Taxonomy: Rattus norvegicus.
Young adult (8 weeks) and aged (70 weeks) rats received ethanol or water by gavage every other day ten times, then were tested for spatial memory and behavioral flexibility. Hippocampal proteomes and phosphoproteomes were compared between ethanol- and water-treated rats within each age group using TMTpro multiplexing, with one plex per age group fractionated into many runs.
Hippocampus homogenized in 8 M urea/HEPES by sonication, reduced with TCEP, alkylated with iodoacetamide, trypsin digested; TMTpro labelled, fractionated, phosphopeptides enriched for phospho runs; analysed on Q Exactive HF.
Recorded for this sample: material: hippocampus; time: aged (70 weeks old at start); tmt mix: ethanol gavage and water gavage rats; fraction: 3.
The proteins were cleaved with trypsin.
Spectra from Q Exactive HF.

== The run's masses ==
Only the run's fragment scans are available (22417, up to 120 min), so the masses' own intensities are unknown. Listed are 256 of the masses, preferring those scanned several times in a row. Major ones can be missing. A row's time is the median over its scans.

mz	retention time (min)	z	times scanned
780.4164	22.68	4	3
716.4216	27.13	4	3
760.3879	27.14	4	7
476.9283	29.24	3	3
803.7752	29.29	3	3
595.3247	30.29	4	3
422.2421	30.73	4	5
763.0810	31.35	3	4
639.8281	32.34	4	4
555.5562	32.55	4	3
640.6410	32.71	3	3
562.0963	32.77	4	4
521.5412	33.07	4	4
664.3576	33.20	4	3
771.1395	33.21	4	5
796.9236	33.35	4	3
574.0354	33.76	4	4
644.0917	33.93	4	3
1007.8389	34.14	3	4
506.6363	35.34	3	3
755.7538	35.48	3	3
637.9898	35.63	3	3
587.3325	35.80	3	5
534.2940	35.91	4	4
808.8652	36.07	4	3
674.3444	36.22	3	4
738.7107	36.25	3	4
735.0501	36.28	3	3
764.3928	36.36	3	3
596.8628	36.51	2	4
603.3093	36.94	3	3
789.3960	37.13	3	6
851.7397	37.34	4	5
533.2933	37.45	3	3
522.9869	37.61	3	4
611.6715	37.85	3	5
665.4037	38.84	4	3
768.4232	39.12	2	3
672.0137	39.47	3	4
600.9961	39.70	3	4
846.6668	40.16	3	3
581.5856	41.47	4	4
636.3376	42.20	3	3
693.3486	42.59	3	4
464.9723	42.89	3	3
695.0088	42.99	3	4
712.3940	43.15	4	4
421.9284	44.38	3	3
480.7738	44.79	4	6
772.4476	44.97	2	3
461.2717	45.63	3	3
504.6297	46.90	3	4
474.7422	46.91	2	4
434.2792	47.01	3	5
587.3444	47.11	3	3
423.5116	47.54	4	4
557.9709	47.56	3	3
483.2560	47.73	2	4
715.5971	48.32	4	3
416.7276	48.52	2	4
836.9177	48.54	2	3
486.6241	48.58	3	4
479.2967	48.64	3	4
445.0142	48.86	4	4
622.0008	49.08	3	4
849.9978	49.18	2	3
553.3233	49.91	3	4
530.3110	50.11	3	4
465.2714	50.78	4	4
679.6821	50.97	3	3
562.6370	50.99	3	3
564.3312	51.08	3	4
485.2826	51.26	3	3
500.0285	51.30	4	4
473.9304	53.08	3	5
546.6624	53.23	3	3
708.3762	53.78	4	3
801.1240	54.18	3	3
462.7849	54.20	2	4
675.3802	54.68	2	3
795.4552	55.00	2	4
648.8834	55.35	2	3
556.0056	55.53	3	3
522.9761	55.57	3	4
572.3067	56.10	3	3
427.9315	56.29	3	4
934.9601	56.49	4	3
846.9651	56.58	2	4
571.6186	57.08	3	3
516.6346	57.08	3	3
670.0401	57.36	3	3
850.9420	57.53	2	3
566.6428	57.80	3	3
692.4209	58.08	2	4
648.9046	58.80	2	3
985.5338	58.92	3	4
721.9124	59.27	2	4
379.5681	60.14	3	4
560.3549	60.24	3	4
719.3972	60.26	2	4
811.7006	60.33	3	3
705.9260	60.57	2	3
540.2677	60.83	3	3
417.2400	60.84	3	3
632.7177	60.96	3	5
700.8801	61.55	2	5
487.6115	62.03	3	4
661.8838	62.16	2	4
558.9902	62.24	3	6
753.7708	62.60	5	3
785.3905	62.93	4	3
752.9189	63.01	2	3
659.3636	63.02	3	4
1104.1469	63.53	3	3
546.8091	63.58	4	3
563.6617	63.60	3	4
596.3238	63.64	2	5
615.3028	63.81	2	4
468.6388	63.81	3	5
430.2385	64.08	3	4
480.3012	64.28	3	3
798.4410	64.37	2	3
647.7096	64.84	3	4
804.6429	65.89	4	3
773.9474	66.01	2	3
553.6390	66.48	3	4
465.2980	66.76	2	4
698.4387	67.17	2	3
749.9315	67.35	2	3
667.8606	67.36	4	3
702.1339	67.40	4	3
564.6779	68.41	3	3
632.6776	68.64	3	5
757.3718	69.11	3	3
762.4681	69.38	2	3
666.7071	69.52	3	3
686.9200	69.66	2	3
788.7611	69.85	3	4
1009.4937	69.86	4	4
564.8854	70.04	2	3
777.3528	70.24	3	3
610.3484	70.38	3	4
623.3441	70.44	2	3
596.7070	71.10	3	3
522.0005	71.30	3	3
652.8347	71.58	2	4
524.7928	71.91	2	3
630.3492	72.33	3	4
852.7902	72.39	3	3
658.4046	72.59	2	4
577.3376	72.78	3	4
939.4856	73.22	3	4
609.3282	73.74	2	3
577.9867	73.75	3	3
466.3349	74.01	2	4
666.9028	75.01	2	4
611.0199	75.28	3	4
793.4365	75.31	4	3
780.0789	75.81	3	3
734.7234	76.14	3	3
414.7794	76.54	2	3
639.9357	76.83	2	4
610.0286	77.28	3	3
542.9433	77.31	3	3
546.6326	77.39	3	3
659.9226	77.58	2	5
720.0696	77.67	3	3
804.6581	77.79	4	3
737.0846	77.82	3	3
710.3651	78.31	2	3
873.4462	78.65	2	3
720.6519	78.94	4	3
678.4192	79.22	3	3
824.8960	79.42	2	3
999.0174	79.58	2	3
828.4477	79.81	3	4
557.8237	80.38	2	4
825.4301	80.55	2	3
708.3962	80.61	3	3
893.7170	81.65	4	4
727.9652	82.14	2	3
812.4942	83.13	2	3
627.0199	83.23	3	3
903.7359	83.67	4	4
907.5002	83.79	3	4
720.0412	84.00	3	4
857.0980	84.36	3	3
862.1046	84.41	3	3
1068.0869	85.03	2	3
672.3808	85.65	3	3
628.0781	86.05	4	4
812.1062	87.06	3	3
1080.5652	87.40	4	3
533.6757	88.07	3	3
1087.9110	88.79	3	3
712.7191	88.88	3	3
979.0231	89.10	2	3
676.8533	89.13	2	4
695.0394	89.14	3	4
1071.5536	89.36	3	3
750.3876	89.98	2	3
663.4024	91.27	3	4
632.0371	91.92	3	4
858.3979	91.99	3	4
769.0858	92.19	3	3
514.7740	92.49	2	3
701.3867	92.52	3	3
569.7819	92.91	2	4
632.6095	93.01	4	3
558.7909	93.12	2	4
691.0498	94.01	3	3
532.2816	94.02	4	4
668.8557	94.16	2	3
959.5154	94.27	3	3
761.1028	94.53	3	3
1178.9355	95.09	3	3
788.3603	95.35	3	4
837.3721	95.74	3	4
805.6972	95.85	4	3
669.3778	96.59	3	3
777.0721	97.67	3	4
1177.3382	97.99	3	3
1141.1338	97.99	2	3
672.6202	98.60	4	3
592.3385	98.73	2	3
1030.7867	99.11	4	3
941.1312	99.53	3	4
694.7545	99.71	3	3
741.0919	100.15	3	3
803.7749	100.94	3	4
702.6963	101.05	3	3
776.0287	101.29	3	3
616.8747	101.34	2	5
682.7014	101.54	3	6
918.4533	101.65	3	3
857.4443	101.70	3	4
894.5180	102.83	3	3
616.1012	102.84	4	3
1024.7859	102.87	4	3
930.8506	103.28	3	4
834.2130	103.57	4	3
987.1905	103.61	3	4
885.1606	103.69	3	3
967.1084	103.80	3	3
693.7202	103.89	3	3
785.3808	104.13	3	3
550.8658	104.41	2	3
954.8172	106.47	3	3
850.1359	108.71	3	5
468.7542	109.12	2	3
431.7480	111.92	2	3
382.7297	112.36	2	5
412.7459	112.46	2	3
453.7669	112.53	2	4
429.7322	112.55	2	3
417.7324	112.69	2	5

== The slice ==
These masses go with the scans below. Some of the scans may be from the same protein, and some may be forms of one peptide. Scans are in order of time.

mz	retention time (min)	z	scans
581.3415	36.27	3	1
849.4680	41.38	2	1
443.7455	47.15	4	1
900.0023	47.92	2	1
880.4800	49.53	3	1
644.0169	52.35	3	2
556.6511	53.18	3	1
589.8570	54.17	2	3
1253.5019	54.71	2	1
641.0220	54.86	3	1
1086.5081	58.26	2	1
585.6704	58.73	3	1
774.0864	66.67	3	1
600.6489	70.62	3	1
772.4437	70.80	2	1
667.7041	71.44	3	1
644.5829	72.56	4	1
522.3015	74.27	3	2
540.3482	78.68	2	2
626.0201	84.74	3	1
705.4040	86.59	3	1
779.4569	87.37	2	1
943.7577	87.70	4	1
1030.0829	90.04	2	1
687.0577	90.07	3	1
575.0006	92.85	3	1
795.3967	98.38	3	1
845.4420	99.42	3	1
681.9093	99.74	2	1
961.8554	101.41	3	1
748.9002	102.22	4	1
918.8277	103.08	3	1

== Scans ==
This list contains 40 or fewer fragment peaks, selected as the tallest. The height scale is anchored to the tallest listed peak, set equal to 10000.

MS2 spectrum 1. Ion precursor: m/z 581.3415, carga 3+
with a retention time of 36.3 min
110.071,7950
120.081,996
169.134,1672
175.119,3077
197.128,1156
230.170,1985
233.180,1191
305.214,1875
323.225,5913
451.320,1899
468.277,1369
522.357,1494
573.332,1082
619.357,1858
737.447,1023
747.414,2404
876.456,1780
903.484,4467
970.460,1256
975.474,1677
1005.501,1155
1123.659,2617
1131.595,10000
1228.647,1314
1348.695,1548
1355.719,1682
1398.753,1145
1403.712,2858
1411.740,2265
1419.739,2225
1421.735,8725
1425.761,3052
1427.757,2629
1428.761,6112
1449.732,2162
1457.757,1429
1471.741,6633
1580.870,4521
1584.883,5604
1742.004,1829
Assignments:
175.12  y1 +R
619.36  y5
747.41  y6 +Q
876.46  y7 +E
1005.50  y8 +E
1123.66  b4
1742.00  precursor
120.08  F immonium
305.21  tag ion
Match: [TMTpro]-K[TMTpro]EEQPVFTR (prob. 90%)
Protein: Proline-rich coiled-coil 2C (Prrc2c, A0ABK0LXS5)

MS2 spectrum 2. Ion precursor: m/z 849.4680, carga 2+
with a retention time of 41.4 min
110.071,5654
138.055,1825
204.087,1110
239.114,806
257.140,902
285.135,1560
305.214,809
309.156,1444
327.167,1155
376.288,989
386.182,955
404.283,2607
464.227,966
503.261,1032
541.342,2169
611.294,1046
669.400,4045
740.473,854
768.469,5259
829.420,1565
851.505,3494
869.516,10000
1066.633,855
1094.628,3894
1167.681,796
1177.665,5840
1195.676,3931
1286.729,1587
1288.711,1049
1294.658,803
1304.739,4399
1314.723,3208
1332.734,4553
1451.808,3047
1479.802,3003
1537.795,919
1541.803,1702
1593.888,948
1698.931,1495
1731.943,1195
Assignments:
503.26  y4
829.42  y7 +PQT
1294.66  y11
404.28  b1 +[TMTpro]-V
541.34  b2 +H
669.40  b3 +Q
768.47  b4 +V
869.52  b5 +T
1094.63  b7 +PQ
1195.68  b8 +T
1332.73  b9 +H
1479.80  b10 +F
851.51  b5-H2O
1177.67  b8-H2O
1314.72  b9-H2O
376.29  a1
740.47  a4
1066.63  a7
1167.68  a8
1304.74  a9
1451.81  a10
239.11  internal TH
257.14  internal HF-CO
285.14  internal HF
309.16  internal TPQ-H2O
327.17  internal TPQ
386.18  internal THF
464.23  internal PQTH
611.29  internal PQTHF
110.07  H immonium
305.21  tag ion
Match: [TMTpro]-VHQVTPQTHFIS (prob. 99%)
Protein: PITH domain-containing protein 1 (Pithd1, A0A8I6AJ04)

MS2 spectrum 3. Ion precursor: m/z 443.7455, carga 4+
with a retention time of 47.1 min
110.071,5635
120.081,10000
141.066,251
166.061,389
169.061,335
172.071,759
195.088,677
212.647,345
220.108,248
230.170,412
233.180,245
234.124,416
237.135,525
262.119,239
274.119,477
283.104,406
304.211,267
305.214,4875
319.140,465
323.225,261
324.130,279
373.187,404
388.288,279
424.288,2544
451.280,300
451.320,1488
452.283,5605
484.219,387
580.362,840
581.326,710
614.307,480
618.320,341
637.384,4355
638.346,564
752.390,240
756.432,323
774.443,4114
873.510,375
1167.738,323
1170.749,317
Assignments:
451.32  y1 +K[TMTpro]
580.36  y2 +E
637.38  y3 +G
774.44  y4 +H
873.51  y5 +V
452.28  b1 +[TMTpro]-F
581.33  b2 +E
638.35  b3 +G
752.39  b4 +N
756.43  y4-H2O
424.29  a1
172.07  internal GN
195.09  internal HG
234.12  internal NF-CO
237.14  internal VH
262.12  internal NF
319.14  internal GNF
324.13  internal HGE
110.07  H immonium
120.08  F immonium
305.21  tag ion
Match: [TMTpro]-FEGNFVHGEK[TMTpro] (prob. 99%)
Protein: Histone-lysine N-methyltransferase SETD7 (Setd7, A0A8I6A0F7)

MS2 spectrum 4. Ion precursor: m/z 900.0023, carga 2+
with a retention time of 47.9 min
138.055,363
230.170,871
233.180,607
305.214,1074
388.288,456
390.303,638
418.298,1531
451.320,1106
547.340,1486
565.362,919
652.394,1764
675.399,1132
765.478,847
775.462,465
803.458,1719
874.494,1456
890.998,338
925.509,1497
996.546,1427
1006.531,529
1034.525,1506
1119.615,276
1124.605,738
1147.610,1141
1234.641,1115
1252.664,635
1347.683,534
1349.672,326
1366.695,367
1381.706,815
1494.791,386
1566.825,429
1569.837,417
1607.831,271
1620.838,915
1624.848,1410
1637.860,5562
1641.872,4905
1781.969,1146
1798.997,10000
Assignments:
451.32  y1 +K[TMTpro]
565.36  y2 +N
652.39  y3 +S
765.48  y4 +L
925.51  y5 +C[Carbamidomethyl]
996.55  y6 +A
1124.61  y7 +Q
1252.66  y8 +Q
1381.71  y9 +E
418.30  b1 +[TMTpro]-L
547.34  b2 +E
675.40  b3 +Q
803.46  b4 +Q
874.49  b5 +A
1034.53  b6 +C[Carbamidomethyl]
1147.61  b7 +L
1234.64  b8 +S
390.30  a1
775.46  a4
1006.53  a6
1119.62  a7
891.00  precursor-H2O++
1799.00  precursor
305.21  tag ion
Match: [TMTpro]-LEQQAC[Carbamidomethyl]LSNK[TMTpro] (prob. 99%)
Protein: SPARC/osteonectin, cwcv and kazal like domains proteoglycan 2 (Spock2, A0ABK0M3A9)

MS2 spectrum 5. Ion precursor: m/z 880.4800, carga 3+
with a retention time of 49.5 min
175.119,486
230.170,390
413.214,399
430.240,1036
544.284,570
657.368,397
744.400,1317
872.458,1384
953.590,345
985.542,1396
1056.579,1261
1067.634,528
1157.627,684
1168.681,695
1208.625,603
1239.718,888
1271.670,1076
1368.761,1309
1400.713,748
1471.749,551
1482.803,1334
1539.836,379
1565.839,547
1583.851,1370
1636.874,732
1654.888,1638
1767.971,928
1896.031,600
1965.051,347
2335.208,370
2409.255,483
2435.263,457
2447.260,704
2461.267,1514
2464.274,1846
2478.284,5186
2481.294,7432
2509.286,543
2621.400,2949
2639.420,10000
Assignments:
175.12  y1 +R
430.24  y4 +PSA
544.28  y5 +N
657.37  y6 +L
744.40  y7 +S
872.46  y8 +Q
985.54  y9 +L
1056.58  y10 +A
1157.63  y11 +T
1271.67  y12 +N
1400.71  y13 +E
1471.75  y14 +A
953.59  b3 +[TMTpro]-SK[TMTpro]E
1067.63  b4 +N
1168.68  b5 +T
1239.72  b6 +A
1368.76  b7 +E
1482.80  b8 +N
1583.85  b9 +T
1654.89  b10 +A
1767.97  b11 +L
1896.03  b12 +Q
413.21  y4-NH3
1565.84  b9-H2O
1636.87  b10-H2O
1965.05  b13-H2O
2639.42  precursor
Match: [TMTpro]-SK[TMTpro]ENTAENTALQSLNPSAR (prob. 99%)
Protein: A-kinase anchor protein SPHKAP (Sphkap, P0C6C0)

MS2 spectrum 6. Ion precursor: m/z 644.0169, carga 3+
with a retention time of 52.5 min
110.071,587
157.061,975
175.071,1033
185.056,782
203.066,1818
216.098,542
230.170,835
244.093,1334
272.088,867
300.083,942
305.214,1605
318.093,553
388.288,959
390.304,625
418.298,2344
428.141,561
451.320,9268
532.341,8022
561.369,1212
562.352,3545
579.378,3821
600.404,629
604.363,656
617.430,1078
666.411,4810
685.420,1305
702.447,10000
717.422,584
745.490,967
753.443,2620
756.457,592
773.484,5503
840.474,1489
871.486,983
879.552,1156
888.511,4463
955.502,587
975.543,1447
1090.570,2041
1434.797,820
Assignments:
451.32  y1 +K[TMTpro]
579.38  y2 +Q
666.41  y3 +S
753.44  y4 +S
840.47  y5 +S
955.50  y6 +D
418.30  b1 +[TMTpro]-L
532.34  b2 +N
702.45  b4 +LG
773.48  b5 +A
888.51  b6 +D
975.54  b7 +S
1090.57  b8 +D
561.37  y2-H2O
562.35  y2-NH3
685.42  b4-NH3
756.46  b5-NH3
871.49  b6-NH3
390.30  a1
617.43  a3
745.49  a5
157.06  internal SS-H2O
175.07  internal SS
185.06  internal DS-H2O
203.07  internal DS
216.10  internal SQ
244.09  internal GAD
300.08  internal DSD-H2O
318.09  internal DSD
305.21  tag ion
Match: [TMTpro]-LNLGADSDSSSQK[TMTpro] (prob. 99%)
Protein: Serine/threonine-protein kinase N1 (Pkn1, Q63433)

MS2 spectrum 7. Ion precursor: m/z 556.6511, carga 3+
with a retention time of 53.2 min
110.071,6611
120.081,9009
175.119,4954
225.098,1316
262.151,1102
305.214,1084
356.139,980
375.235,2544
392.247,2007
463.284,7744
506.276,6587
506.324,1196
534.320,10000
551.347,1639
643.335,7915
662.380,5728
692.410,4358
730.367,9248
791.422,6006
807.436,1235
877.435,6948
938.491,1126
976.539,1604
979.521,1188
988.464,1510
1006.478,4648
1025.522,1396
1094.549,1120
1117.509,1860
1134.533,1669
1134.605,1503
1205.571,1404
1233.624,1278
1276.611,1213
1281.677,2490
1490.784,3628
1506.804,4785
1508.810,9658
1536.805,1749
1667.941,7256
Assignments:
175.12  y1 +R
692.41  y6
807.44  y7 +D
979.52  y9 +TA
1094.55  y10 +D
976.54  b6
1134.61  b8 +GT
1281.68  b9 +F
1233.62  y11-NH3
1667.94  precursor
120.08  F immonium
305.21  tag ion
Match: [TMTpro]-LRDTADGTFLVR (prob. 99%)
Protein: Phosphatidylinositol 3-kinase regulatory subunit alpha (Pik3r1, A6I5C4)

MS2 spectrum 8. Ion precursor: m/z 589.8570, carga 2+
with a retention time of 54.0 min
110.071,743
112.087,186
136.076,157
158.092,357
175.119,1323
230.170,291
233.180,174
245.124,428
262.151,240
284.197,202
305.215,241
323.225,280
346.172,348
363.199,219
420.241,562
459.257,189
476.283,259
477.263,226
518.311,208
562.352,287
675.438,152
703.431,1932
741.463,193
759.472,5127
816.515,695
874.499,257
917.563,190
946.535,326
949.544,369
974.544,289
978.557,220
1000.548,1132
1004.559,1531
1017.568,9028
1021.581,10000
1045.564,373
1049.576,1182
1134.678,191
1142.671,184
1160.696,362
Assignments:
175.12  y1 +R
262.15  y2 +S
363.20  y3 +T
476.28  y4 +L
759.47  y7 +GLI
420.24  b1 +[TMTpro]-D
477.26  b2 +G
703.43  b4 +LI
816.52  b5 +L
917.56  b6 +T
158.09  y1-NH3
245.12  y2-NH3
346.17  y3-NH3
741.46  y7-H2O
459.26  b2-H2O
562.35  a3
675.44  a4
284.20  internal GLI
112.09  R-NH3 immonium
305.22  tag ion
Match: [TMTpro]-DGLILTSR (prob. 99%)
Protein: Parkinson disease protein 7 homolog (Park7, O88767)

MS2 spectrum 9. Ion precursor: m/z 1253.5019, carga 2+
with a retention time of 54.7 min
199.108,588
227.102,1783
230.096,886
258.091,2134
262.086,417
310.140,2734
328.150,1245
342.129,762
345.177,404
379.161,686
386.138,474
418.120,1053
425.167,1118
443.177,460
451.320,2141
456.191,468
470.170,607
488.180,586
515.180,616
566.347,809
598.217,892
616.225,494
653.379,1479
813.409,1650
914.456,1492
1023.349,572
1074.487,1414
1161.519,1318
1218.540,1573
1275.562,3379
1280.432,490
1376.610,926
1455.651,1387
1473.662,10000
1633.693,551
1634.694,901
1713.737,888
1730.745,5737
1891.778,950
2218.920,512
Assignments:
451.32  y1 +K[TMTpro]
566.35  y2 +D
653.38  y3 +S
813.41  y4 +C[Carbamidomethyl]
914.46  y5 +T
1074.49  y6 +C[Carbamidomethyl]
1161.52  y7 +S
1218.54  y8 +G
1275.56  y9 +G
1376.61  y10 +T
1473.66  y11 +P
1633.69  y12 +C[Carbamidomethyl]
1730.75  y13 +P
386.14  b3 +[Acetyl]-MDP
515.18  b4 +E
616.23  b5 +T
1455.65  y11-H2O
598.22  b5-H2O
199.11  internal PT
227.10  internal PE
230.10  internal C[Carbamidomethyl]P-CO
258.09  internal C[Carbamidomethyl]P
262.09  internal TC[Carbamidomethyl]
310.14  internal PET-H2O
328.15  internal PET
342.13  internal DPE
418.12  internal C[Carbamidomethyl]PC[Carbamidomethyl]
443.18  internal DPET
456.19  internal PC[Carbamidomethyl]PT
488.18  internal PETC[Carbamidomethyl]
1634.69  y12 isotope
Match: [Acetyl]-MDPETC[Carbamidomethyl]PC[Carbamidomethyl]PTGGSC[Carbamidomethyl]TC[Carbamidomethyl]SDK[TMTpro] (prob. 99%)
Protein: Metallothionein-3 (Mt3, P37361)

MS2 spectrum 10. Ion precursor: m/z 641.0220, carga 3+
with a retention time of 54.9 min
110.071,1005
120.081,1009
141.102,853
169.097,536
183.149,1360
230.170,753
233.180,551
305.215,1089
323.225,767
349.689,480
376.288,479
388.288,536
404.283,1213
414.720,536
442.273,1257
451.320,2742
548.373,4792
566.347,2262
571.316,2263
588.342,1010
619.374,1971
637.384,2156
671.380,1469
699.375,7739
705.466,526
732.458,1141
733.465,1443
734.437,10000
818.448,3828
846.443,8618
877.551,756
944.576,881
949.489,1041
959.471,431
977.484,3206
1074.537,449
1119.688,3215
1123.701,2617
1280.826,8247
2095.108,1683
Assignments:
451.32  y1 +K[TMTpro]
566.35  y2 +D
637.38  y3 +A
734.44  y4 +P
944.58  y6 +PI
442.27  b1 +[TMTpro]-H
571.32  b2 +E
699.38  b3 +Q
846.44  b4 +F
977.48  b5 +M
1074.54  b6 +P
619.37  y3-H2O
414.72  b4-H2O++
959.47  b5-H2O
671.38  a3
818.45  a4
949.49  a5
141.10  internal PA-CO
169.10  internal PA
110.07  H immonium
120.08  F immonium
305.22  tag ion
Match: [TMTpro]-HEQFMPIPADK[TMTpro] (prob. 99%)
Protein: Proline-rich coiled-coil 2C (Prrc2c, A0ABK0LXS5)

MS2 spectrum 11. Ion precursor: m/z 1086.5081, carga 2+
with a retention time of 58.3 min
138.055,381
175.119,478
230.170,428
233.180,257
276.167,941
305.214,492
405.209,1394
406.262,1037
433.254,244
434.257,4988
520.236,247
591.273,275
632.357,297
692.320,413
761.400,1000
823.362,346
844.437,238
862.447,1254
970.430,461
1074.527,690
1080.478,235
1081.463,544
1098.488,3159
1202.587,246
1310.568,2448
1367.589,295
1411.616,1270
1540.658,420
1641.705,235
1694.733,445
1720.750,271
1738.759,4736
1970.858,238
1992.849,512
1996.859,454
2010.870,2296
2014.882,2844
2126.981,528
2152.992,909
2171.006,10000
Assignments:
175.12  y1 +R
276.17  y2 +T
405.21  y3 +E
520.24  y4 +D
591.27  y5 +A
692.32  y6 +T
823.36  y7 +M
970.43  y8 +F
1098.49  y9 +Q
1310.57  y11 +PD
1411.62  y12 +T
1540.66  y13 +E
1641.71  y14 +T
1738.76  y15 +P
434.26  b1 +[TMTpro]-E
632.36  b3 +PT
761.40  b4 +E
862.45  b5 +T
1074.53  b7 +PD
1202.59  b8 +Q
1080.48  y9-H2O
1081.46  y9-NH3
1720.75  y15-H2O
844.44  b5-H2O
406.26  a1
305.21  tag ion
Match: [TMTpro]-EPTETPDQFMTADETR (prob. 99%)
Protein: CD44 antigen (Cd44, P26051)

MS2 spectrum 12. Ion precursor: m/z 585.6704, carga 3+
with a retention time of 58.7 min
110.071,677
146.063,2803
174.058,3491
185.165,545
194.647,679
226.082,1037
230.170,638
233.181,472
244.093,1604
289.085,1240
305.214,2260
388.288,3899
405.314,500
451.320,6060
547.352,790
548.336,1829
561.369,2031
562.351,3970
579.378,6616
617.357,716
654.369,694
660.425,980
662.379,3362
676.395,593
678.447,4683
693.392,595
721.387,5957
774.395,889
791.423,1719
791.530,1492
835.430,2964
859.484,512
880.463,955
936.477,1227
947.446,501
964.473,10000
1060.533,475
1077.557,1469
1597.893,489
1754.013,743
Assignments:
451.32  y1 +K[TMTpro]
579.38  y2 +Q
678.45  y3 +V
791.53  y4 +L
174.06  b1 +[Acetyl]-M
289.09  b2 +D
721.39  b3 +K[TMTpro]
835.43  b4 +N
964.47  b5 +E
1077.56  b6 +L
561.37  y2-H2O
562.35  y2-NH3
947.45  b5-NH3
1060.53  b6-NH3
146.06  a1
693.39  a3
936.48  a5
226.08  internal NE-H2O
244.09  internal NE
547.35  internal K[TMTpro]N
548.34  internal DK[TMTpro]
662.38  internal DK[TMTpro]N
676.40  internal K[TMTpro]NE
791.42  internal DK[TMTpro]NE
305.21  tag ion
Match: [Acetyl]-MDK[TMTpro]NELVQK[TMTpro] (prob. 99%)
Protein: 14-3-3 protein zeta/delta (Ywhaz, P63102)

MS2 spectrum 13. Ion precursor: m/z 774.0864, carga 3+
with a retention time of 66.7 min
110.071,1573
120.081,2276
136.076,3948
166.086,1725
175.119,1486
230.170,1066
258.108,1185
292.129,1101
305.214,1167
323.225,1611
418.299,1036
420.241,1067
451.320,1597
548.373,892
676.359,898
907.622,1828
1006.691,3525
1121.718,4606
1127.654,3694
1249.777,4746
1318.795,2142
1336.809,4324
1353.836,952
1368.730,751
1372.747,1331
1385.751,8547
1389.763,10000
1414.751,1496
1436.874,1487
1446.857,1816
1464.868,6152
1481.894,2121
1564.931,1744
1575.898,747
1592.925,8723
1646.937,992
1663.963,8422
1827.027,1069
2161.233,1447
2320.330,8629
Assignments:
166.09  y1 +F
907.62  b3 +[TMTpro]-K[TMTpro]GI
1006.69  b4 +V
1121.72  b5 +D
1249.78  b6 +Q
1336.81  b7 +S
1464.87  b8 +Q
1592.93  b9 +Q
1663.96  b10 +A
1827.03  b11 +Y
1318.80  b7-H2O
1446.86  b8-H2O
1575.90  b9-NH3
1646.94  b10-NH3
1436.87  a8
1564.93  a9
258.11  internal QE
292.13  internal YQ
120.08  F immonium
136.08  Y immonium
305.21  tag ion
Match: [TMTpro]-K[TMTpro]GIVDQSQQAYQEAF (prob. 98%)
Protein: 14-3-3 protein zeta/delta (Ywhaz, P63102)

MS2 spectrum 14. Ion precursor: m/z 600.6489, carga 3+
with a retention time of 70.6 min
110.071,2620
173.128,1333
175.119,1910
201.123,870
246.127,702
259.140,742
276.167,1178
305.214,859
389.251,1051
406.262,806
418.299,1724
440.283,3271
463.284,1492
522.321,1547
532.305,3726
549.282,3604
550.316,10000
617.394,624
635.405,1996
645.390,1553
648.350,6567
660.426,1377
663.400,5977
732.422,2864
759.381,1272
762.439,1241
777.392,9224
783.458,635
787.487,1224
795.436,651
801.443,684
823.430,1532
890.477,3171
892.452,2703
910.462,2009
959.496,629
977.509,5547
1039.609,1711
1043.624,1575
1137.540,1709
Assignments:
175.12  y1 +R
276.17  y2 +T
389.25  y3 +I
549.28  y4 +C[Carbamidomethyl]
648.35  y5 +V
777.39  y6 +E
890.48  y7 +L
977.51  y8 +S
1137.54  y9 +C[Carbamidomethyl]
406.26  b1 +[TMTpro]-T
463.28  b2 +G
550.32  b3 +S
663.40  b4 +L
823.43  b5 +C[Carbamidomethyl]
910.46  b6 +S
259.14  y2-NH3
759.38  y6-H2O
959.50  y8-H2O
532.31  b3-H2O
645.39  b4-H2O
892.45  b6-H2O
522.32  a3
635.41  a4
795.44  a5
173.13  internal SL-CO
201.12  internal SL
305.21  tag ion
Match: [TMTpro]-TGSLC[Carbamidomethyl]SLEVC[Carbamidomethyl]ITR (prob. 99%)
Protein: Trafficking protein particle complex subunit 10 (Trappc10, F1MAQ4)

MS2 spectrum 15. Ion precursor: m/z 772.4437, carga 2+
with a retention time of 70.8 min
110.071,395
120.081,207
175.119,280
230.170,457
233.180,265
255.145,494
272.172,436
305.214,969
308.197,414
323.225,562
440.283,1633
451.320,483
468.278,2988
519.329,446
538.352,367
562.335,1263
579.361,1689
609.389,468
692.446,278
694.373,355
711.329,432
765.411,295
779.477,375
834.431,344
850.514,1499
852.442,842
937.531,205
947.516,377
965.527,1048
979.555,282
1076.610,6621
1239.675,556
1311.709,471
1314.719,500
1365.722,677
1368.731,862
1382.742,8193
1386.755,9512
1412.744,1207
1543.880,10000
Assignments:
175.12  y1 +R
272.17  y2 +P
579.36  y5 +PPL
692.45  y6 +L
779.48  y7 +S
850.51  y8 +A
979.56  y9 +E
1076.61  y10 +P
468.28  b1 +[TMTpro]-Y
694.37  b3 +PE
765.41  b4 +A
852.44  b5 +S
965.53  b6 +L
255.15  y2-NH3
562.34  y5-NH3
834.43  b5-H2O
947.52  b6-H2O
440.28  a1
937.53  a6
1543.88  precursor
308.20  internal LPP
305.21  tag ion
Match: [TMTpro]-YPEASLPPLPR (prob. 99%)
Protein: HCLS1-binding protein 3 (RGD1311331_predicted, A6HAL7)

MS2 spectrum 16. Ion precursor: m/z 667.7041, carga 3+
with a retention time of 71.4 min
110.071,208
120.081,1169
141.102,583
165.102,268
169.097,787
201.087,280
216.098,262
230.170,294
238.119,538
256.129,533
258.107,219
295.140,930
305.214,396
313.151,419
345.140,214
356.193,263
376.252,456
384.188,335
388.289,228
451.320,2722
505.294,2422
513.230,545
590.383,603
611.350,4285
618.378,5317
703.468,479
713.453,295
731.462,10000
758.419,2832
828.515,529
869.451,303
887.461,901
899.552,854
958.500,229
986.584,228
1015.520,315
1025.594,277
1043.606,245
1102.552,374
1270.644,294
Assignments:
451.32  y1 +K[TMTpro]
611.35  y2 +C[Carbamidomethyl]
758.42  y3 +F
887.46  y4 +E
958.50  y5 +A
1015.52  y6 +G
1102.55  y7 +S
1270.64  y9 +PA
376.25  b1 +[TMTpro]-A
505.29  b2 +E
618.38  b3 +I
731.46  b4 +L
828.52  b5 +P
899.55  b6 +A
986.58  b7 +S
1043.61  b8 +G
869.45  y4-H2O
713.45  b4-H2O
1025.59  b8-H2O
590.38  a3
703.47  a4
141.10  internal PA-CO
169.10  internal PA
201.09  internal AE
216.10  internal ASG
238.12  internal PAS-H2O
256.13  internal PAS
258.11  internal GAE
313.15  internal PASG
345.14  internal SGAE
384.19  internal PASGA
513.23  internal PASGAE
120.08  F immonium
305.21  tag ion
Match: [TMTpro]-AEILPASGAEFC[Carbamidomethyl]K[TMTpro] (prob. 99%)
Protein: Trafficking protein particle complex subunit 10 (Trappc10, F1MAQ4)

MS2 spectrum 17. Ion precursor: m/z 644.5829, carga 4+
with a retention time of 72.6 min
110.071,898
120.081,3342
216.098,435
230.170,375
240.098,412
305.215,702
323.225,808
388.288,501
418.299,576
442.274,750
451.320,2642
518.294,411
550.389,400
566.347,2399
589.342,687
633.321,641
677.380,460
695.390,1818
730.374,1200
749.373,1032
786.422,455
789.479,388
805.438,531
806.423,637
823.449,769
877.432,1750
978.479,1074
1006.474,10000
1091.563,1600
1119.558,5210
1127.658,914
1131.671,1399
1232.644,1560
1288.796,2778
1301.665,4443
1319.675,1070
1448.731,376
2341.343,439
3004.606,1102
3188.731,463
Assignments:
451.32  y1 +K[TMTpro]
566.35  y2 +D
695.39  y3 +E
823.45  y4 +Q
442.27  b1 +[TMTpro]-H
589.34  b2 +F
749.37  b3 +C[Carbamidomethyl]
877.43  b4 +Q
1006.47  b5 +E
1119.56  b6 +I
1232.64  b7 +L
1319.68  b8 +S
677.38  y3-H2O
805.44  y4-H2O
806.42  y4-NH3
1091.56  y7-H2O
1301.67  b8-H2O
1448.73  b9-H2O
978.48  a5
216.10  internal SQ
110.07  H immonium
120.08  F immonium
305.22  tag ion
Match: [TMTpro]-HFC[Carbamidomethyl]QEILSFASQQEDK[TMTpro] (prob. 99%)
Protein: Trafficking protein particle complex subunit 10 (Trappc10, F1MAQ4)

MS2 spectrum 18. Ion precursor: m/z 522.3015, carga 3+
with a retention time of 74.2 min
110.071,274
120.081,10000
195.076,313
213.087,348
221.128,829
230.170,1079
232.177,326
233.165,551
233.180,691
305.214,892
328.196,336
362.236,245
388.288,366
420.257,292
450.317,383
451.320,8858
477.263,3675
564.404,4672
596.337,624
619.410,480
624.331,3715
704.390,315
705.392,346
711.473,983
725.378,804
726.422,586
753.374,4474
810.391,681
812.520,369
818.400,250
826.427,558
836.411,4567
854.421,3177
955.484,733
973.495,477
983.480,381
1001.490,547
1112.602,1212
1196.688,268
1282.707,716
Assignments:
451.32  y1 +K[TMTpro]
564.40  y2 +I
711.47  y3 +F
812.52  y4 +T
362.24  b1 +[TMTpro]-G
477.26  b2 +D
624.33  b3 +F
753.37  b4 +E
854.42  b5 +T
1001.49  b6 +F
836.41  b5-H2O
983.48  b6-H2O
596.34  a3
725.38  a4
826.43  a5
973.50  a6
120.08  F immonium
305.21  tag ion
Match: [TMTpro]-GDFETFIK[TMTpro] (prob. 99%)
Protein: ATP-binding cassette sub-family F member 3 (Abcf3, Q66H39)

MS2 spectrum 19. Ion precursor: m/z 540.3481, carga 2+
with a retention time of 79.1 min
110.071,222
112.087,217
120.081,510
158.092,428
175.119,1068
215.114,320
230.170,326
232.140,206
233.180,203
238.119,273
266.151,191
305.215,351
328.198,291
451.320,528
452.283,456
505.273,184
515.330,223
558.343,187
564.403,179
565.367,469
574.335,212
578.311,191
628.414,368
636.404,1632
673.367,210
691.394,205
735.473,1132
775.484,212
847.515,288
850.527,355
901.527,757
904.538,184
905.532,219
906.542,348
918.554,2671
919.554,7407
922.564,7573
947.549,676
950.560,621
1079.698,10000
Assignments:
175.12  y1 +R
232.14  y2 +G
515.33  y5 +AVL
628.41  y6 +L
452.28  b1 +[TMTpro]-F
565.37  b2 +L
636.40  b3 +A
735.47  b4 +V
158.09  y1-NH3
215.11  y2-NH3
328.20  y3-NH3
112.09  R-NH3 immonium
120.08  F immonium
305.22  tag ion
Match: [TMTpro]-FLAVLGR (prob. 99%)
Protein: Serine/threonine-protein kinase N1 (Pkn1, Q63433)

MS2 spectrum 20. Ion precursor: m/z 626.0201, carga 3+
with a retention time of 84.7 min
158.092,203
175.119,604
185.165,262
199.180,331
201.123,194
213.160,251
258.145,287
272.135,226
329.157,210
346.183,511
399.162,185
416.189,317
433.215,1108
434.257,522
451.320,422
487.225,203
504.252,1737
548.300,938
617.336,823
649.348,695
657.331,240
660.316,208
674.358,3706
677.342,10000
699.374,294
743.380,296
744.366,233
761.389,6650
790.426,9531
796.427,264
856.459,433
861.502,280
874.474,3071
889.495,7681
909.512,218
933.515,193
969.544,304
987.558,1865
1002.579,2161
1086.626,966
Assignments:
175.12  y1 +R
346.18  y3 +GN
433.22  y4 +S
504.25  y5 +A
617.34  y6 +L
674.36  y7 +G
761.39  y8 +S
874.47  y9 +L
987.56  y10 +L
1086.63  y11 +V
434.26  b1 +[TMTpro]-E
548.30  b2 +N
677.34  b3 +E
790.43  b4 +I
889.50  b5 +V
1002.58  b6 +L
158.09  y1-NH3
272.14  y2-NH3
329.16  y3-NH3
416.19  y4-NH3
487.23  y5-NH3
657.33  y7-NH3
743.38  y8-H2O
744.37  y8-NH3
856.46  y9-H2O
969.54  y10-H2O
660.32  b3-NH3
649.35  a3
861.50  a5
185.17  internal IV-CO
201.12  internal LS
213.16  internal IV
258.15  internal LSG
Match: [TMTpro]-ENEIVLLSGLASGNR (prob. 99%)
Protein: A-kinase anchor protein SPHKAP (Sphkap, P0C6C0)

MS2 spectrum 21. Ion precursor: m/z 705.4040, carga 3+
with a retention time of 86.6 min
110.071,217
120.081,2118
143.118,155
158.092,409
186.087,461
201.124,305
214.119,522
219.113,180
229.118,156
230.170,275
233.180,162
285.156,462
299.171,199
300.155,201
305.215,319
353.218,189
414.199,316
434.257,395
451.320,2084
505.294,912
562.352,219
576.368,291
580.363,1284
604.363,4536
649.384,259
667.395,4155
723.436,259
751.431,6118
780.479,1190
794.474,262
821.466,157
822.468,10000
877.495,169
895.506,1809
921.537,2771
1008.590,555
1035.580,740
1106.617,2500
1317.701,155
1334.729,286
Assignments:
451.32  y1 +K[TMTpro]
580.36  y2 +E
667.40  y3 +S
780.48  y4 +I
895.51  y5 +D
1008.59  y6 +L
434.26  b1 +[TMTpro]-E
505.29  b2 +A
604.36  b3 +V
751.43  b4 +F
822.47  b5 +A
921.54  b6 +V
1035.58  b7 +N
1106.62  b8 +A
1334.73  b10 +LD
562.35  y2-H2O
649.38  y3-H2O
877.50  y5-H2O
1317.70  b10-NH3
576.37  a3
723.44  a4
794.47  a5
158.09  internal NA-CO
186.09  internal NA
201.12  internal IS
214.12  internal VN
219.11  internal FA
229.12  internal LD
285.16  internal AVN
299.17  internal NAL
300.16  internal ALD
414.20  internal NALD
120.08  F immonium
305.22  tag ion
Match: [TMTpro]-EAVFAVNALDISEK[TMTpro] (prob. 99%)
Protein: Semaphorin-4D (Sema4d, A0A8I6G5Q1)

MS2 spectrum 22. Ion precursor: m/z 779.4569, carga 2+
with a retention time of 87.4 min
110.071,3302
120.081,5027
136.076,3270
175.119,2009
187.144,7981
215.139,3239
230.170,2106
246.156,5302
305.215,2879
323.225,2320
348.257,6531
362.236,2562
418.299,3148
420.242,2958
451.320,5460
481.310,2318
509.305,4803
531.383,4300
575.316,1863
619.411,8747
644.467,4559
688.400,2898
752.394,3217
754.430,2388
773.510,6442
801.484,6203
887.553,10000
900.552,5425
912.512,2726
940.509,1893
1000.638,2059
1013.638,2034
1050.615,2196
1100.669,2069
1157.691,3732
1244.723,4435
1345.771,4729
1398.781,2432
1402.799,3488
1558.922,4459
Assignments:
451.32  y1 +K[TMTpro]
619.41  y3 +PA
362.24  b1 +[TMTpro]-G
509.31  b2 +F
481.31  a2
120.08  F immonium
305.22  tag ion
Match: [TMTpro]-GFPFWPAK[TMTpro] (prob. 95%)
Protein: Zinc finger, MYND-type containing 8 (Zmynd8, A0A8I5XZV4)

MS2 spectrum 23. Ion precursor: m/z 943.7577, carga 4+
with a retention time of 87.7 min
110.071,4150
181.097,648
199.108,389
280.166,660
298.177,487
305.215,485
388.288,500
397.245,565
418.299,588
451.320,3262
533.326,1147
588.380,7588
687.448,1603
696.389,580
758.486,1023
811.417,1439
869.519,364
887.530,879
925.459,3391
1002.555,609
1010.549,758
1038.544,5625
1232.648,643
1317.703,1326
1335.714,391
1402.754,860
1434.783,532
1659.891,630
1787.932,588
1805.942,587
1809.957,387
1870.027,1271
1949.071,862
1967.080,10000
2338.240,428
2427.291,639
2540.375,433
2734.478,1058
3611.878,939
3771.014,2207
Assignments:
451.32  y1 +K[TMTpro]
588.38  y2 +H
687.45  y3 +V
758.49  y4 +A
887.53  y5 +E
1002.56  y6 +D
1232.65  y8 +TE
1402.75  y10 +GL
1659.89  y13 +GTV
1870.03  y15 +PI
1967.08  y16 +P
2338.24  y19 +FSH
2734.48  y23
418.30  b1 +[TMTpro]-L
533.33  b2 +D
696.39  b3 +Y
811.42  b4 +D
925.46  b5 +N
1038.54  b6 +I
1335.71  b9 +PTV
1434.78  b10 +V
1805.94  b13 +FSH
2427.29  b20
2540.38  b21 +L
869.52  y5-H2O
1949.07  y16-H2O
1317.70  b9-H2O
1787.93  b13-H2O
1010.55  a6
181.10  internal PT-H2O
199.11  internal PT
280.17  internal PTV-H2O
298.18  internal PTV
397.25  internal PTVV
110.07  H immonium
305.22  tag ion
Match: [TMTpro]-LDYDNIPTVVFSHPPIGTVGLTEDEAVHK[TMTpro] (prob. 99%)
Protein: Glutathione reductase (Gsr, P70619)

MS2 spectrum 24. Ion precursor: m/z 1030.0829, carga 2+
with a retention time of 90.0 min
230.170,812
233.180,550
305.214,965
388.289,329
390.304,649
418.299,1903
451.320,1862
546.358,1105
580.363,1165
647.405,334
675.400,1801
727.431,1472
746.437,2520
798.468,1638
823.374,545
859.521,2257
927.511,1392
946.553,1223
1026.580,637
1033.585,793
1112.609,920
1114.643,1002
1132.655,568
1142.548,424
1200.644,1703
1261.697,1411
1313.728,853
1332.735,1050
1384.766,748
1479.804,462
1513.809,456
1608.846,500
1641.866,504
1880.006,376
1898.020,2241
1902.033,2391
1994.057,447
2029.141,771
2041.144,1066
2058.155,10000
Assignments:
451.32  y1 +K[TMTpro]
580.36  y2 +E
727.43  y3 +F
798.47  y4 +A
927.51  y5 +E
1026.58  y6 +V
1200.64  y8 +SS
1313.73  y9 +L
1384.77  y10 +A
1513.81  y11 +E
1641.87  y12 +Q
418.30  b1 +[TMTpro]-L
546.36  b2 +Q
675.40  b3 +E
746.44  b4 +A
859.52  b5 +L
946.55  b6 +S
1033.59  b7 +S
1132.66  b8 +V
1261.70  b9 +E
1332.74  b10 +A
1479.80  b11 +F
1608.85  b12 +E
1114.64  b8-H2O
390.30  a1
647.41  a3
305.21  tag ion
Match: [TMTpro]-LQEALSSVEAFEK[TMTpro] (prob. 99%)
Protein: Trafficking protein particle complex subunit 10 (Trappc10, F1MAQ4)

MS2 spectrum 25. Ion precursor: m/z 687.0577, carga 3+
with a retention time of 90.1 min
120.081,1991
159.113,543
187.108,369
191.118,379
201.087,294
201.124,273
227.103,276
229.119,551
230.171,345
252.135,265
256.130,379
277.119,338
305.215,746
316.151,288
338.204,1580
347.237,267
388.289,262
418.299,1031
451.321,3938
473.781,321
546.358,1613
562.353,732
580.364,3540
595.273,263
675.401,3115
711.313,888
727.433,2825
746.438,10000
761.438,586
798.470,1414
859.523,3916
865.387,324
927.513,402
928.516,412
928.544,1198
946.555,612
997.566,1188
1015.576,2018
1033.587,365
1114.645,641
Same neutral mass as scan 24, at another charge and at about the same time. Shared peaks include that scan's b5, b6, b7, y1, y2, y3, y4 and y5.
Assignments:
451.32  y1 +K[TMTpro]
580.36  y2 +E
727.43  y3 +F
798.47  y4 +A
927.51  y5 +E
418.30  b1 +[TMTpro]-L
546.36  b2 +Q
675.40  b3 +E
746.44  b4 +A
859.52  b5 +L
946.56  b6 +S
1033.59  b7 +S
562.35  y2-H2O
928.54  b6-H2O
1015.58  b7-H2O
1114.65  b8-H2O
159.11  internal SV-CO
187.11  internal SV
201.09  internal EA
201.12  internal LS
229.12  internal VE
277.12  internal FE
316.15  internal SVE
120.08  F immonium
305.22  tag ion
928.52  y5 isotope
Match: [TMTpro]-LQEALSSVEAFEK[TMTpro] (prob. 99%)
Protein: Trafficking protein particle complex subunit 10 (Trappc10, F1MAQ4)

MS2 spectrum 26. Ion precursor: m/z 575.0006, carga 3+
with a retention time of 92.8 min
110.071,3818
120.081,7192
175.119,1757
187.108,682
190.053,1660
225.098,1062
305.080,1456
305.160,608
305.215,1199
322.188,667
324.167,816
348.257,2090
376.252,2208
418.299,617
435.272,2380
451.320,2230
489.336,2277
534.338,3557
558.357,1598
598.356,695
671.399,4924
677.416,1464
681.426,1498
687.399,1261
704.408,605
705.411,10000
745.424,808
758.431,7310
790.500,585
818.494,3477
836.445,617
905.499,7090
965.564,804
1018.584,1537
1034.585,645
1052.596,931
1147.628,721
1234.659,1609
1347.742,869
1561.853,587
Assignments:
175.12  y1 +R
322.19  y2 +F
435.27  y3 +L
534.34  y4 +V
671.40  y5 +H
758.43  y6 +S
905.50  y7 +F
1018.58  y8 +I
1147.63  y9 +E
1234.66  y10 +S
1347.74  y11 +L
376.25  b1 +[TMTpro]-A
489.34  b2 +L
705.41  b4 +SE
818.49  b5 +I
965.56  b6 +F
1052.60  b7 +S
305.16  y2-NH3
558.36  b3-H2O
687.40  b4-H2O
1034.59  b7-H2O
348.26  a1
677.42  a4
790.50  a5
225.10  internal SH
324.17  internal SHV
110.07  H immonium
120.08  F immonium
305.22  tag ion
Match: [TMTpro]-ALSEIFSHVLFR (prob. 99%)
Protein: Phosphatidylinositol 3-kinase regulatory subunit alpha (Pik3r1, A6I5C4)

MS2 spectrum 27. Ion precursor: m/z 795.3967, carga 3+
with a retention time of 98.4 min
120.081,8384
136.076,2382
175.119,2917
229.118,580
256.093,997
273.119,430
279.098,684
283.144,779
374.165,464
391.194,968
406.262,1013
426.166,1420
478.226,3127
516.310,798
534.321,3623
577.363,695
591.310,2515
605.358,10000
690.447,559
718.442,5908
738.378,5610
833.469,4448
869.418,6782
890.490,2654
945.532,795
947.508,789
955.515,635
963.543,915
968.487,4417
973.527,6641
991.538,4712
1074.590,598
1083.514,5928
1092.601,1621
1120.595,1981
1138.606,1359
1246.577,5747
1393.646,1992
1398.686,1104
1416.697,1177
Assignments:
175.12  y1 +R
391.19  y3 +TD
478.23  y4 +S
591.31  y5 +L
738.38  y6 +F
869.42  y7 +M
968.49  y8 +V
1083.51  y9 +D
1246.58  y10 +Y
1393.65  y11 +F
406.26  b1 +[TMTpro]-T
534.32  b2 +Q
605.36  b3 +A
718.44  b4 +L
833.47  b5 +D
890.49  b6 +G
991.54  b7 +T
1138.61  b8 +F
1416.70  b10 +YD
273.12  y2-NH3
374.17  y3-NH3
516.31  b2-H2O
973.53  b7-H2O
1120.60  b8-H2O
1398.69  b10-H2O
577.36  a3
690.45  a4
963.54  a7
229.12  internal LD
279.10  internal YD
426.17  internal FYD
120.08  F immonium
136.08  Y immonium
Match: [TMTpro]-TQALDGTFYDVMFLSTDR (prob. 99%)
Protein: Semaphorin-4D (Sema4d, A0A8I6G5Q1)

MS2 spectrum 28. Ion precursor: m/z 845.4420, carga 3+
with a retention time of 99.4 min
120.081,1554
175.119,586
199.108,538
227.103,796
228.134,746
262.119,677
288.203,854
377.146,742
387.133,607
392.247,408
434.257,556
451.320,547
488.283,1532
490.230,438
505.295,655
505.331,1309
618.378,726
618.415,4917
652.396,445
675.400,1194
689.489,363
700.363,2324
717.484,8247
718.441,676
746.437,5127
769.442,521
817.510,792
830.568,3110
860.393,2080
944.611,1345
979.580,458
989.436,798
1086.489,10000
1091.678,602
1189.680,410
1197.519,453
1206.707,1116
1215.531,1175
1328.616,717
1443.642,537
Assignments:
175.12  y1 +R
288.20  y2 +L
488.28  y4 +AE
700.36  y6 +PD
860.39  y7 +C[Carbamidomethyl]
989.44  y8 +E
1086.49  y9 +P
1215.53  y10 +E
1328.62  y11 +L
1443.64  y12 +D
392.25  b1 +[TMTpro]-S
505.33  b2 +L
618.42  b3 +L
717.48  b4 +V
830.57  b5 +I
944.61  b6 +N
1091.68  b7 +F
1206.71  b8 +D
1197.52  y10-H2O
1189.68  b8-NH3
689.49  a4
199.11  internal EP-CO
227.10  internal EP
228.13  internal IN
262.12  internal NF
377.15  internal NFD
387.13  internal PEC[Carbamidomethyl]
490.23  internal INFD
120.08  F immonium
Match: [TMTpro]-SLLVINFDLEPEC[Carbamidomethyl]PDAELR (prob. 99%)
Protein: A-kinase anchor protein SPHKAP (Sphkap, P0C6C0)

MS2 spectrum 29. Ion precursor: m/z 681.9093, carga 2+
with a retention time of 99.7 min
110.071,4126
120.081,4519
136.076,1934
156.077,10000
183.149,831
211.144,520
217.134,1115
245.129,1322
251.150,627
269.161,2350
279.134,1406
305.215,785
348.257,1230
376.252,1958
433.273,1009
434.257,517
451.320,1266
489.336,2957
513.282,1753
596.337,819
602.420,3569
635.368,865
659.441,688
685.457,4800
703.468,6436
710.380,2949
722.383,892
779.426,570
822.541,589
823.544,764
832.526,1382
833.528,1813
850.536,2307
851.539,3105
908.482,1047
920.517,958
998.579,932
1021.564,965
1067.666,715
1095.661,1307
Assignments:
156.08  y1 +H
269.16  y2 +L
513.28  y4 +PF
376.25  b1 +[TMTpro]-A
489.34  b2 +L
602.42  b3 +L
703.47  b4 +T
850.54  b5 +F
251.15  y2-H2O
685.46  b4-H2O
832.53  b5-H2O
348.26  a1
822.54  a5
217.13  internal FP-CO
245.13  internal FP
110.07  H immonium
120.08  F immonium
305.22  tag ion
Match: [TMTpro]-ALLTFPFLH (prob. 99%)
Protein: Trafficking protein particle complex subunit 10 (Trappc10, F1MAQ4)

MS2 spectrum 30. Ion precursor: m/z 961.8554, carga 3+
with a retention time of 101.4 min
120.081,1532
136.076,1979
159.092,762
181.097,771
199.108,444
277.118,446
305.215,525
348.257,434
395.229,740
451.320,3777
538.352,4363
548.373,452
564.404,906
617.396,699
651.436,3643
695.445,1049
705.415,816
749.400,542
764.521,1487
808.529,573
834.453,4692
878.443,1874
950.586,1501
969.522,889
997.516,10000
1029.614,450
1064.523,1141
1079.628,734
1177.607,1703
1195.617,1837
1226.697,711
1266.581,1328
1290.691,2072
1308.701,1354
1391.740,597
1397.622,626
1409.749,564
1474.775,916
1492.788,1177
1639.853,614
Assignments:
451.32  y1 +K[TMTpro]
538.35  y2 +S
651.44  y3 +I
764.52  y4 +I
950.59  y6 +GE
1079.63  y7 +E
1226.70  y8 +F
705.42  b4
834.45  b5 +E
997.52  b6 +Y
1195.62  b8 +PT
1308.70  b9 +L
1409.75  b10 +T
1177.61  b8-H2O
1290.69  b9-H2O
1391.74  b10-H2O
1492.79  b11-H2O
1639.85  b12-H2O
548.37  a3
969.52  a6
181.10  internal PT-H2O
199.11  internal PT
277.12  internal FE
120.08  F immonium
136.08  Y immonium
305.22  tag ion
Match: [TMTpro]-GLTEEYPTLTTFFEGEIISK[TMTpro] (prob. 99%)
Protein: GID4 protein (Gid4, B5DFJ9)
Looks chimeric with: [TMTpro]-SEVEEWSDMYTVTSQLMLK[TMTpro]/3 at m/z 962.16, with y2 564.40, y3 695.45, b4 749.40, y4 808.53, b5 878.44, b6 1064.52, b8 1266.58, b9 1397.62

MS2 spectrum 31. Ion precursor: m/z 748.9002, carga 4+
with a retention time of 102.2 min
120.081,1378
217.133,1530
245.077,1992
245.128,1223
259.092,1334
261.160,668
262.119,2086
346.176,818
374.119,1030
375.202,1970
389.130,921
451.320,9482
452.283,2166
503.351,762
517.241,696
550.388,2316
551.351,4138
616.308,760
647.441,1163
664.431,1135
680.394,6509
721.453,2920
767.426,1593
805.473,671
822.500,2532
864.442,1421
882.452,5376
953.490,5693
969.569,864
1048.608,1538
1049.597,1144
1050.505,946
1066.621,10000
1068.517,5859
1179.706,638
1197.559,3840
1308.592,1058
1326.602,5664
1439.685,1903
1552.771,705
Assignments:
451.32  y1 +K[TMTpro]
550.39  y2 +V
664.43  y3 +N
721.45  y4 +G
822.50  y5 +T
969.57  y6 +F
1066.62  y7 +P
1179.71  y8 +I
452.28  b1 +[TMTpro]-F
551.35  b2 +V
680.39  b3 +E
767.43  b4 +S
882.45  b5 +D
953.49  b6 +A
1068.52  b7 +D
1197.56  b8 +E
1326.60  b9 +E
1439.69  b10 +L
1552.77  b11 +L
805.47  y5-NH3
1048.61  y7-H2O
1049.60  y7-NH3
864.44  b5-H2O
1050.51  b7-H2O
1308.59  b9-H2O
217.13  internal PF-CO
245.08  internal DE
245.13  internal PF
259.09  internal EE
261.16  internal LF
262.12  internal FN
346.18  internal PFT
374.12  internal DEE
375.20  internal LFN
389.13  internal SDAD
517.24  internal PFTGN
616.31  internal PFTGNV
120.08  F immonium
Match: [TMTpro]-FVESDADEELLFNIPFTGNVK[TMTpro] (prob. 99%)
Protein: PITH domain-containing protein 1 (Pithd1, A0A8I6AJ04)

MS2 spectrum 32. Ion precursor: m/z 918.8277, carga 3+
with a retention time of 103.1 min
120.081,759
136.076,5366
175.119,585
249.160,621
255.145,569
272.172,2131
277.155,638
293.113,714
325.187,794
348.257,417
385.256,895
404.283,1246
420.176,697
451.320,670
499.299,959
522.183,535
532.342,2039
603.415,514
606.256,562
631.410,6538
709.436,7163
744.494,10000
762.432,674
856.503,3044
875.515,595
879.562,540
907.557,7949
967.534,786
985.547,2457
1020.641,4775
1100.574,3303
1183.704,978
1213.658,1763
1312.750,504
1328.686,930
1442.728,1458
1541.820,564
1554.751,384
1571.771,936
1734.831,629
Assignments:
175.12  y1 +R
272.17  y2 +P
385.26  y3 +L
499.30  y4 +N
709.44  y6 +PI
856.50  y7 +F
985.55  y8 +E
1100.57  y9 +D
1213.66  y10 +L
1328.69  y11 +D
1442.73  y12 +N
1571.77  y13 +E
1734.83  y14 +Y
404.28  b1 +[TMTpro]-V
532.34  b2 +Q
631.41  b3 +V
744.49  b4 +I
907.56  b5 +Y
1020.64  b6 +L
1183.70  b7 +Y
1312.75  b8 +E
1541.82  b10 +ND
255.15  y2-NH3
967.53  y8-H2O
1554.75  y13-NH3
603.42  a3
879.56  a5
249.16  internal IY-CO
277.16  internal IY
293.11  internal YE
325.19  internal PIN
522.18  internal YEND
120.08  F immonium
136.08  Y immonium
Match: [TMTpro]-VQVIYLYENDLDEFPINLPR (prob. 99%)
Protein: Leucine-rich repeat transmembrane protein FLRT1 (Flrt1, D4AC39)

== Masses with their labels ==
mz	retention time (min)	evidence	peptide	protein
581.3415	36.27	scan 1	[TMTpro]-K[TMTpro]EEQPVFTR	Prrc2c
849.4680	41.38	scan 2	[TMTpro]-VHQVTPQTHFIS	Pithd1
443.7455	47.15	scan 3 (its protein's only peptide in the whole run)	[TMTpro]-FEGNFVHGEK[TMTpro]	Setd7 (rests on one peptide)
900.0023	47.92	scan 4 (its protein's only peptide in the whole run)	[TMTpro]-LEQQAC[Carbamidomethyl]LSNK[TMTpro]	Spock2 (rests on one peptide)
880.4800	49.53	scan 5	[TMTpro]-SK[TMTpro]ENTAENTALQSLNPSAR	Sphkap
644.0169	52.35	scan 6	[TMTpro]-LNLGADSDSSSQK[TMTpro]	Pkn1
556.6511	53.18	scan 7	[TMTpro]-LRDTADGTFLVR	Pik3r1
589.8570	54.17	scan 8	[TMTpro]-DGLILTSR	Park7
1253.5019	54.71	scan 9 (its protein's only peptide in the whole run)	[Acetyl]-MDPETC[Carbamidomethyl]PC[Carbamidomethyl]PTGGSC[Carbamidomethyl]TC[Carbamidomethyl]SDK[TMTpro]	Mt3 (rests on one peptide)
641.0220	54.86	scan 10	[TMTpro]-HEQFMPIPADK[TMTpro]	Prrc2c
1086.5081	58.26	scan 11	[TMTpro]-EPTETPDQFMTADETR	Cd44
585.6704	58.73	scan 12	[Acetyl]-MDK[TMTpro]NELVQK[TMTpro]	Ywhaz
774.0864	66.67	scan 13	[TMTpro]-K[TMTpro]GIVDQSQQAYQEAF	Ywhaz
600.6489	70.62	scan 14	[TMTpro]-TGSLC[Carbamidomethyl]SLEVC[Carbamidomethyl]ITR	Trappc10
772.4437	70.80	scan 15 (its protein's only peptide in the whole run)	[TMTpro]-YPEASLPPLPR	HCLS1-binding protein 3 (A6HAL7) (rests on one peptide)
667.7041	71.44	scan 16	[TMTpro]-AEILPASGAEFC[Carbamidomethyl]K[TMTpro]	Trappc10
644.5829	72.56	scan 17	[TMTpro]-HFC[Carbamidomethyl]QEILSFASQQEDK[TMTpro]	Trappc10
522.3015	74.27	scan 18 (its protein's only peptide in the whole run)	[TMTpro]-GDFETFIK[TMTpro]	Abcf3 (rests on one peptide)
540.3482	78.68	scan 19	[TMTpro]-FLAVLGR	Pkn1
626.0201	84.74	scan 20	[TMTpro]-ENEIVLLSGLASGNR	Sphkap
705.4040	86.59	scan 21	[TMTpro]-EAVFAVNALDISEK[TMTpro]	Sema4d
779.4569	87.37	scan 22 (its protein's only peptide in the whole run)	[TMTpro]-GFPFWPAK[TMTpro]	Zmynd8 (rests on one peptide)
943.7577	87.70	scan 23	[TMTpro]-LDYDNIPTVVFSHPPIGTVGLTEDEAVHK[TMTpro]	Gsr
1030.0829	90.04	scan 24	[TMTpro]-LQEALSSVEAFEK[TMTpro]	Trappc10
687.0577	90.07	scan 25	[TMTpro]-LQEALSSVEAFEK[TMTpro]	Trappc10
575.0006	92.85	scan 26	[TMTpro]-ALSEIFSHVLFR	Pik3r1
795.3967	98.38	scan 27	[TMTpro]-TQALDGTFYDVMFLSTDR	Sema4d
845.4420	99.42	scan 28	[TMTpro]-SLLVINFDLEPEC[Carbamidomethyl]PDAELR	Sphkap
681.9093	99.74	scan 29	[TMTpro]-ALLTFPFLH	Trappc10
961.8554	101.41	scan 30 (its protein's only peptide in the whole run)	[TMTpro]-GLTEEYPTLTTFFEGEIISK[TMTpro]	Gid4 (rests on one peptide)
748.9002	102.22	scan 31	[TMTpro]-FVESDADEELLFNIPFTGNVK[TMTpro]	Pithd1
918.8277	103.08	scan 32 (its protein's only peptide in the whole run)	[TMTpro]-VQVIYLYENDLDEFPINLPR	Flrt1 (rests on one peptide)

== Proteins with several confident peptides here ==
- Scans 1 and 10: 2 peptides of Proline-rich coiled-coil 2C (Prrc2c, A0ABK0LXS5). These scans cover residues 605-613 and 1381-1391 of its 2864 residues.
- Scans 2 and 31: 2 peptides of PITH domain-containing protein 1 (Pithd1, A0A8I6AJ04). These scans cover residues 110-130 and 243-254 of its 254 residues.
- Scans 5, 20 and 28: 3 peptides of A-kinase anchor protein SPHKAP (Sphkap, P0C6C0). These scans cover residues 123-137, 284-302 and 1590-1608 of its 1683 residues.
- Scans 6 and 19: 2 peptides of Serine/threonine-protein kinase N1 (Pkn1, Q63433). These scans cover residues 556-568 and 621-627 of its 946 residues.
- Scans 7 and 26: 2 peptides of Phosphatidylinositol 3-kinase regulatory subunit alpha (Pik3r1, A6I5C4). These scans cover residues 263-274 and 347-358 of its 724 residues.
- Scans 12 and 13: 2 peptides of 14-3-3 protein zeta/delta (Ywhaz, P63102). These scans cover residues 1-9 and 139-153 of its 245 residues.
- Scans 14, 16, 17, 24, 25 and 29: 5 peptides of Trafficking protein particle complex subunit 10 (Trappc10, F1MAQ4). These scans cover residues 80-88, 444-456, 558-573 and 1063-1088 of its 1259 residues.
- Scans 21 and 27: 2 peptides of Semaphorin-4D (Sema4d, A0A8I6G5Q1). These scans cover residues 68-81 and 428-445 of its 862 residues.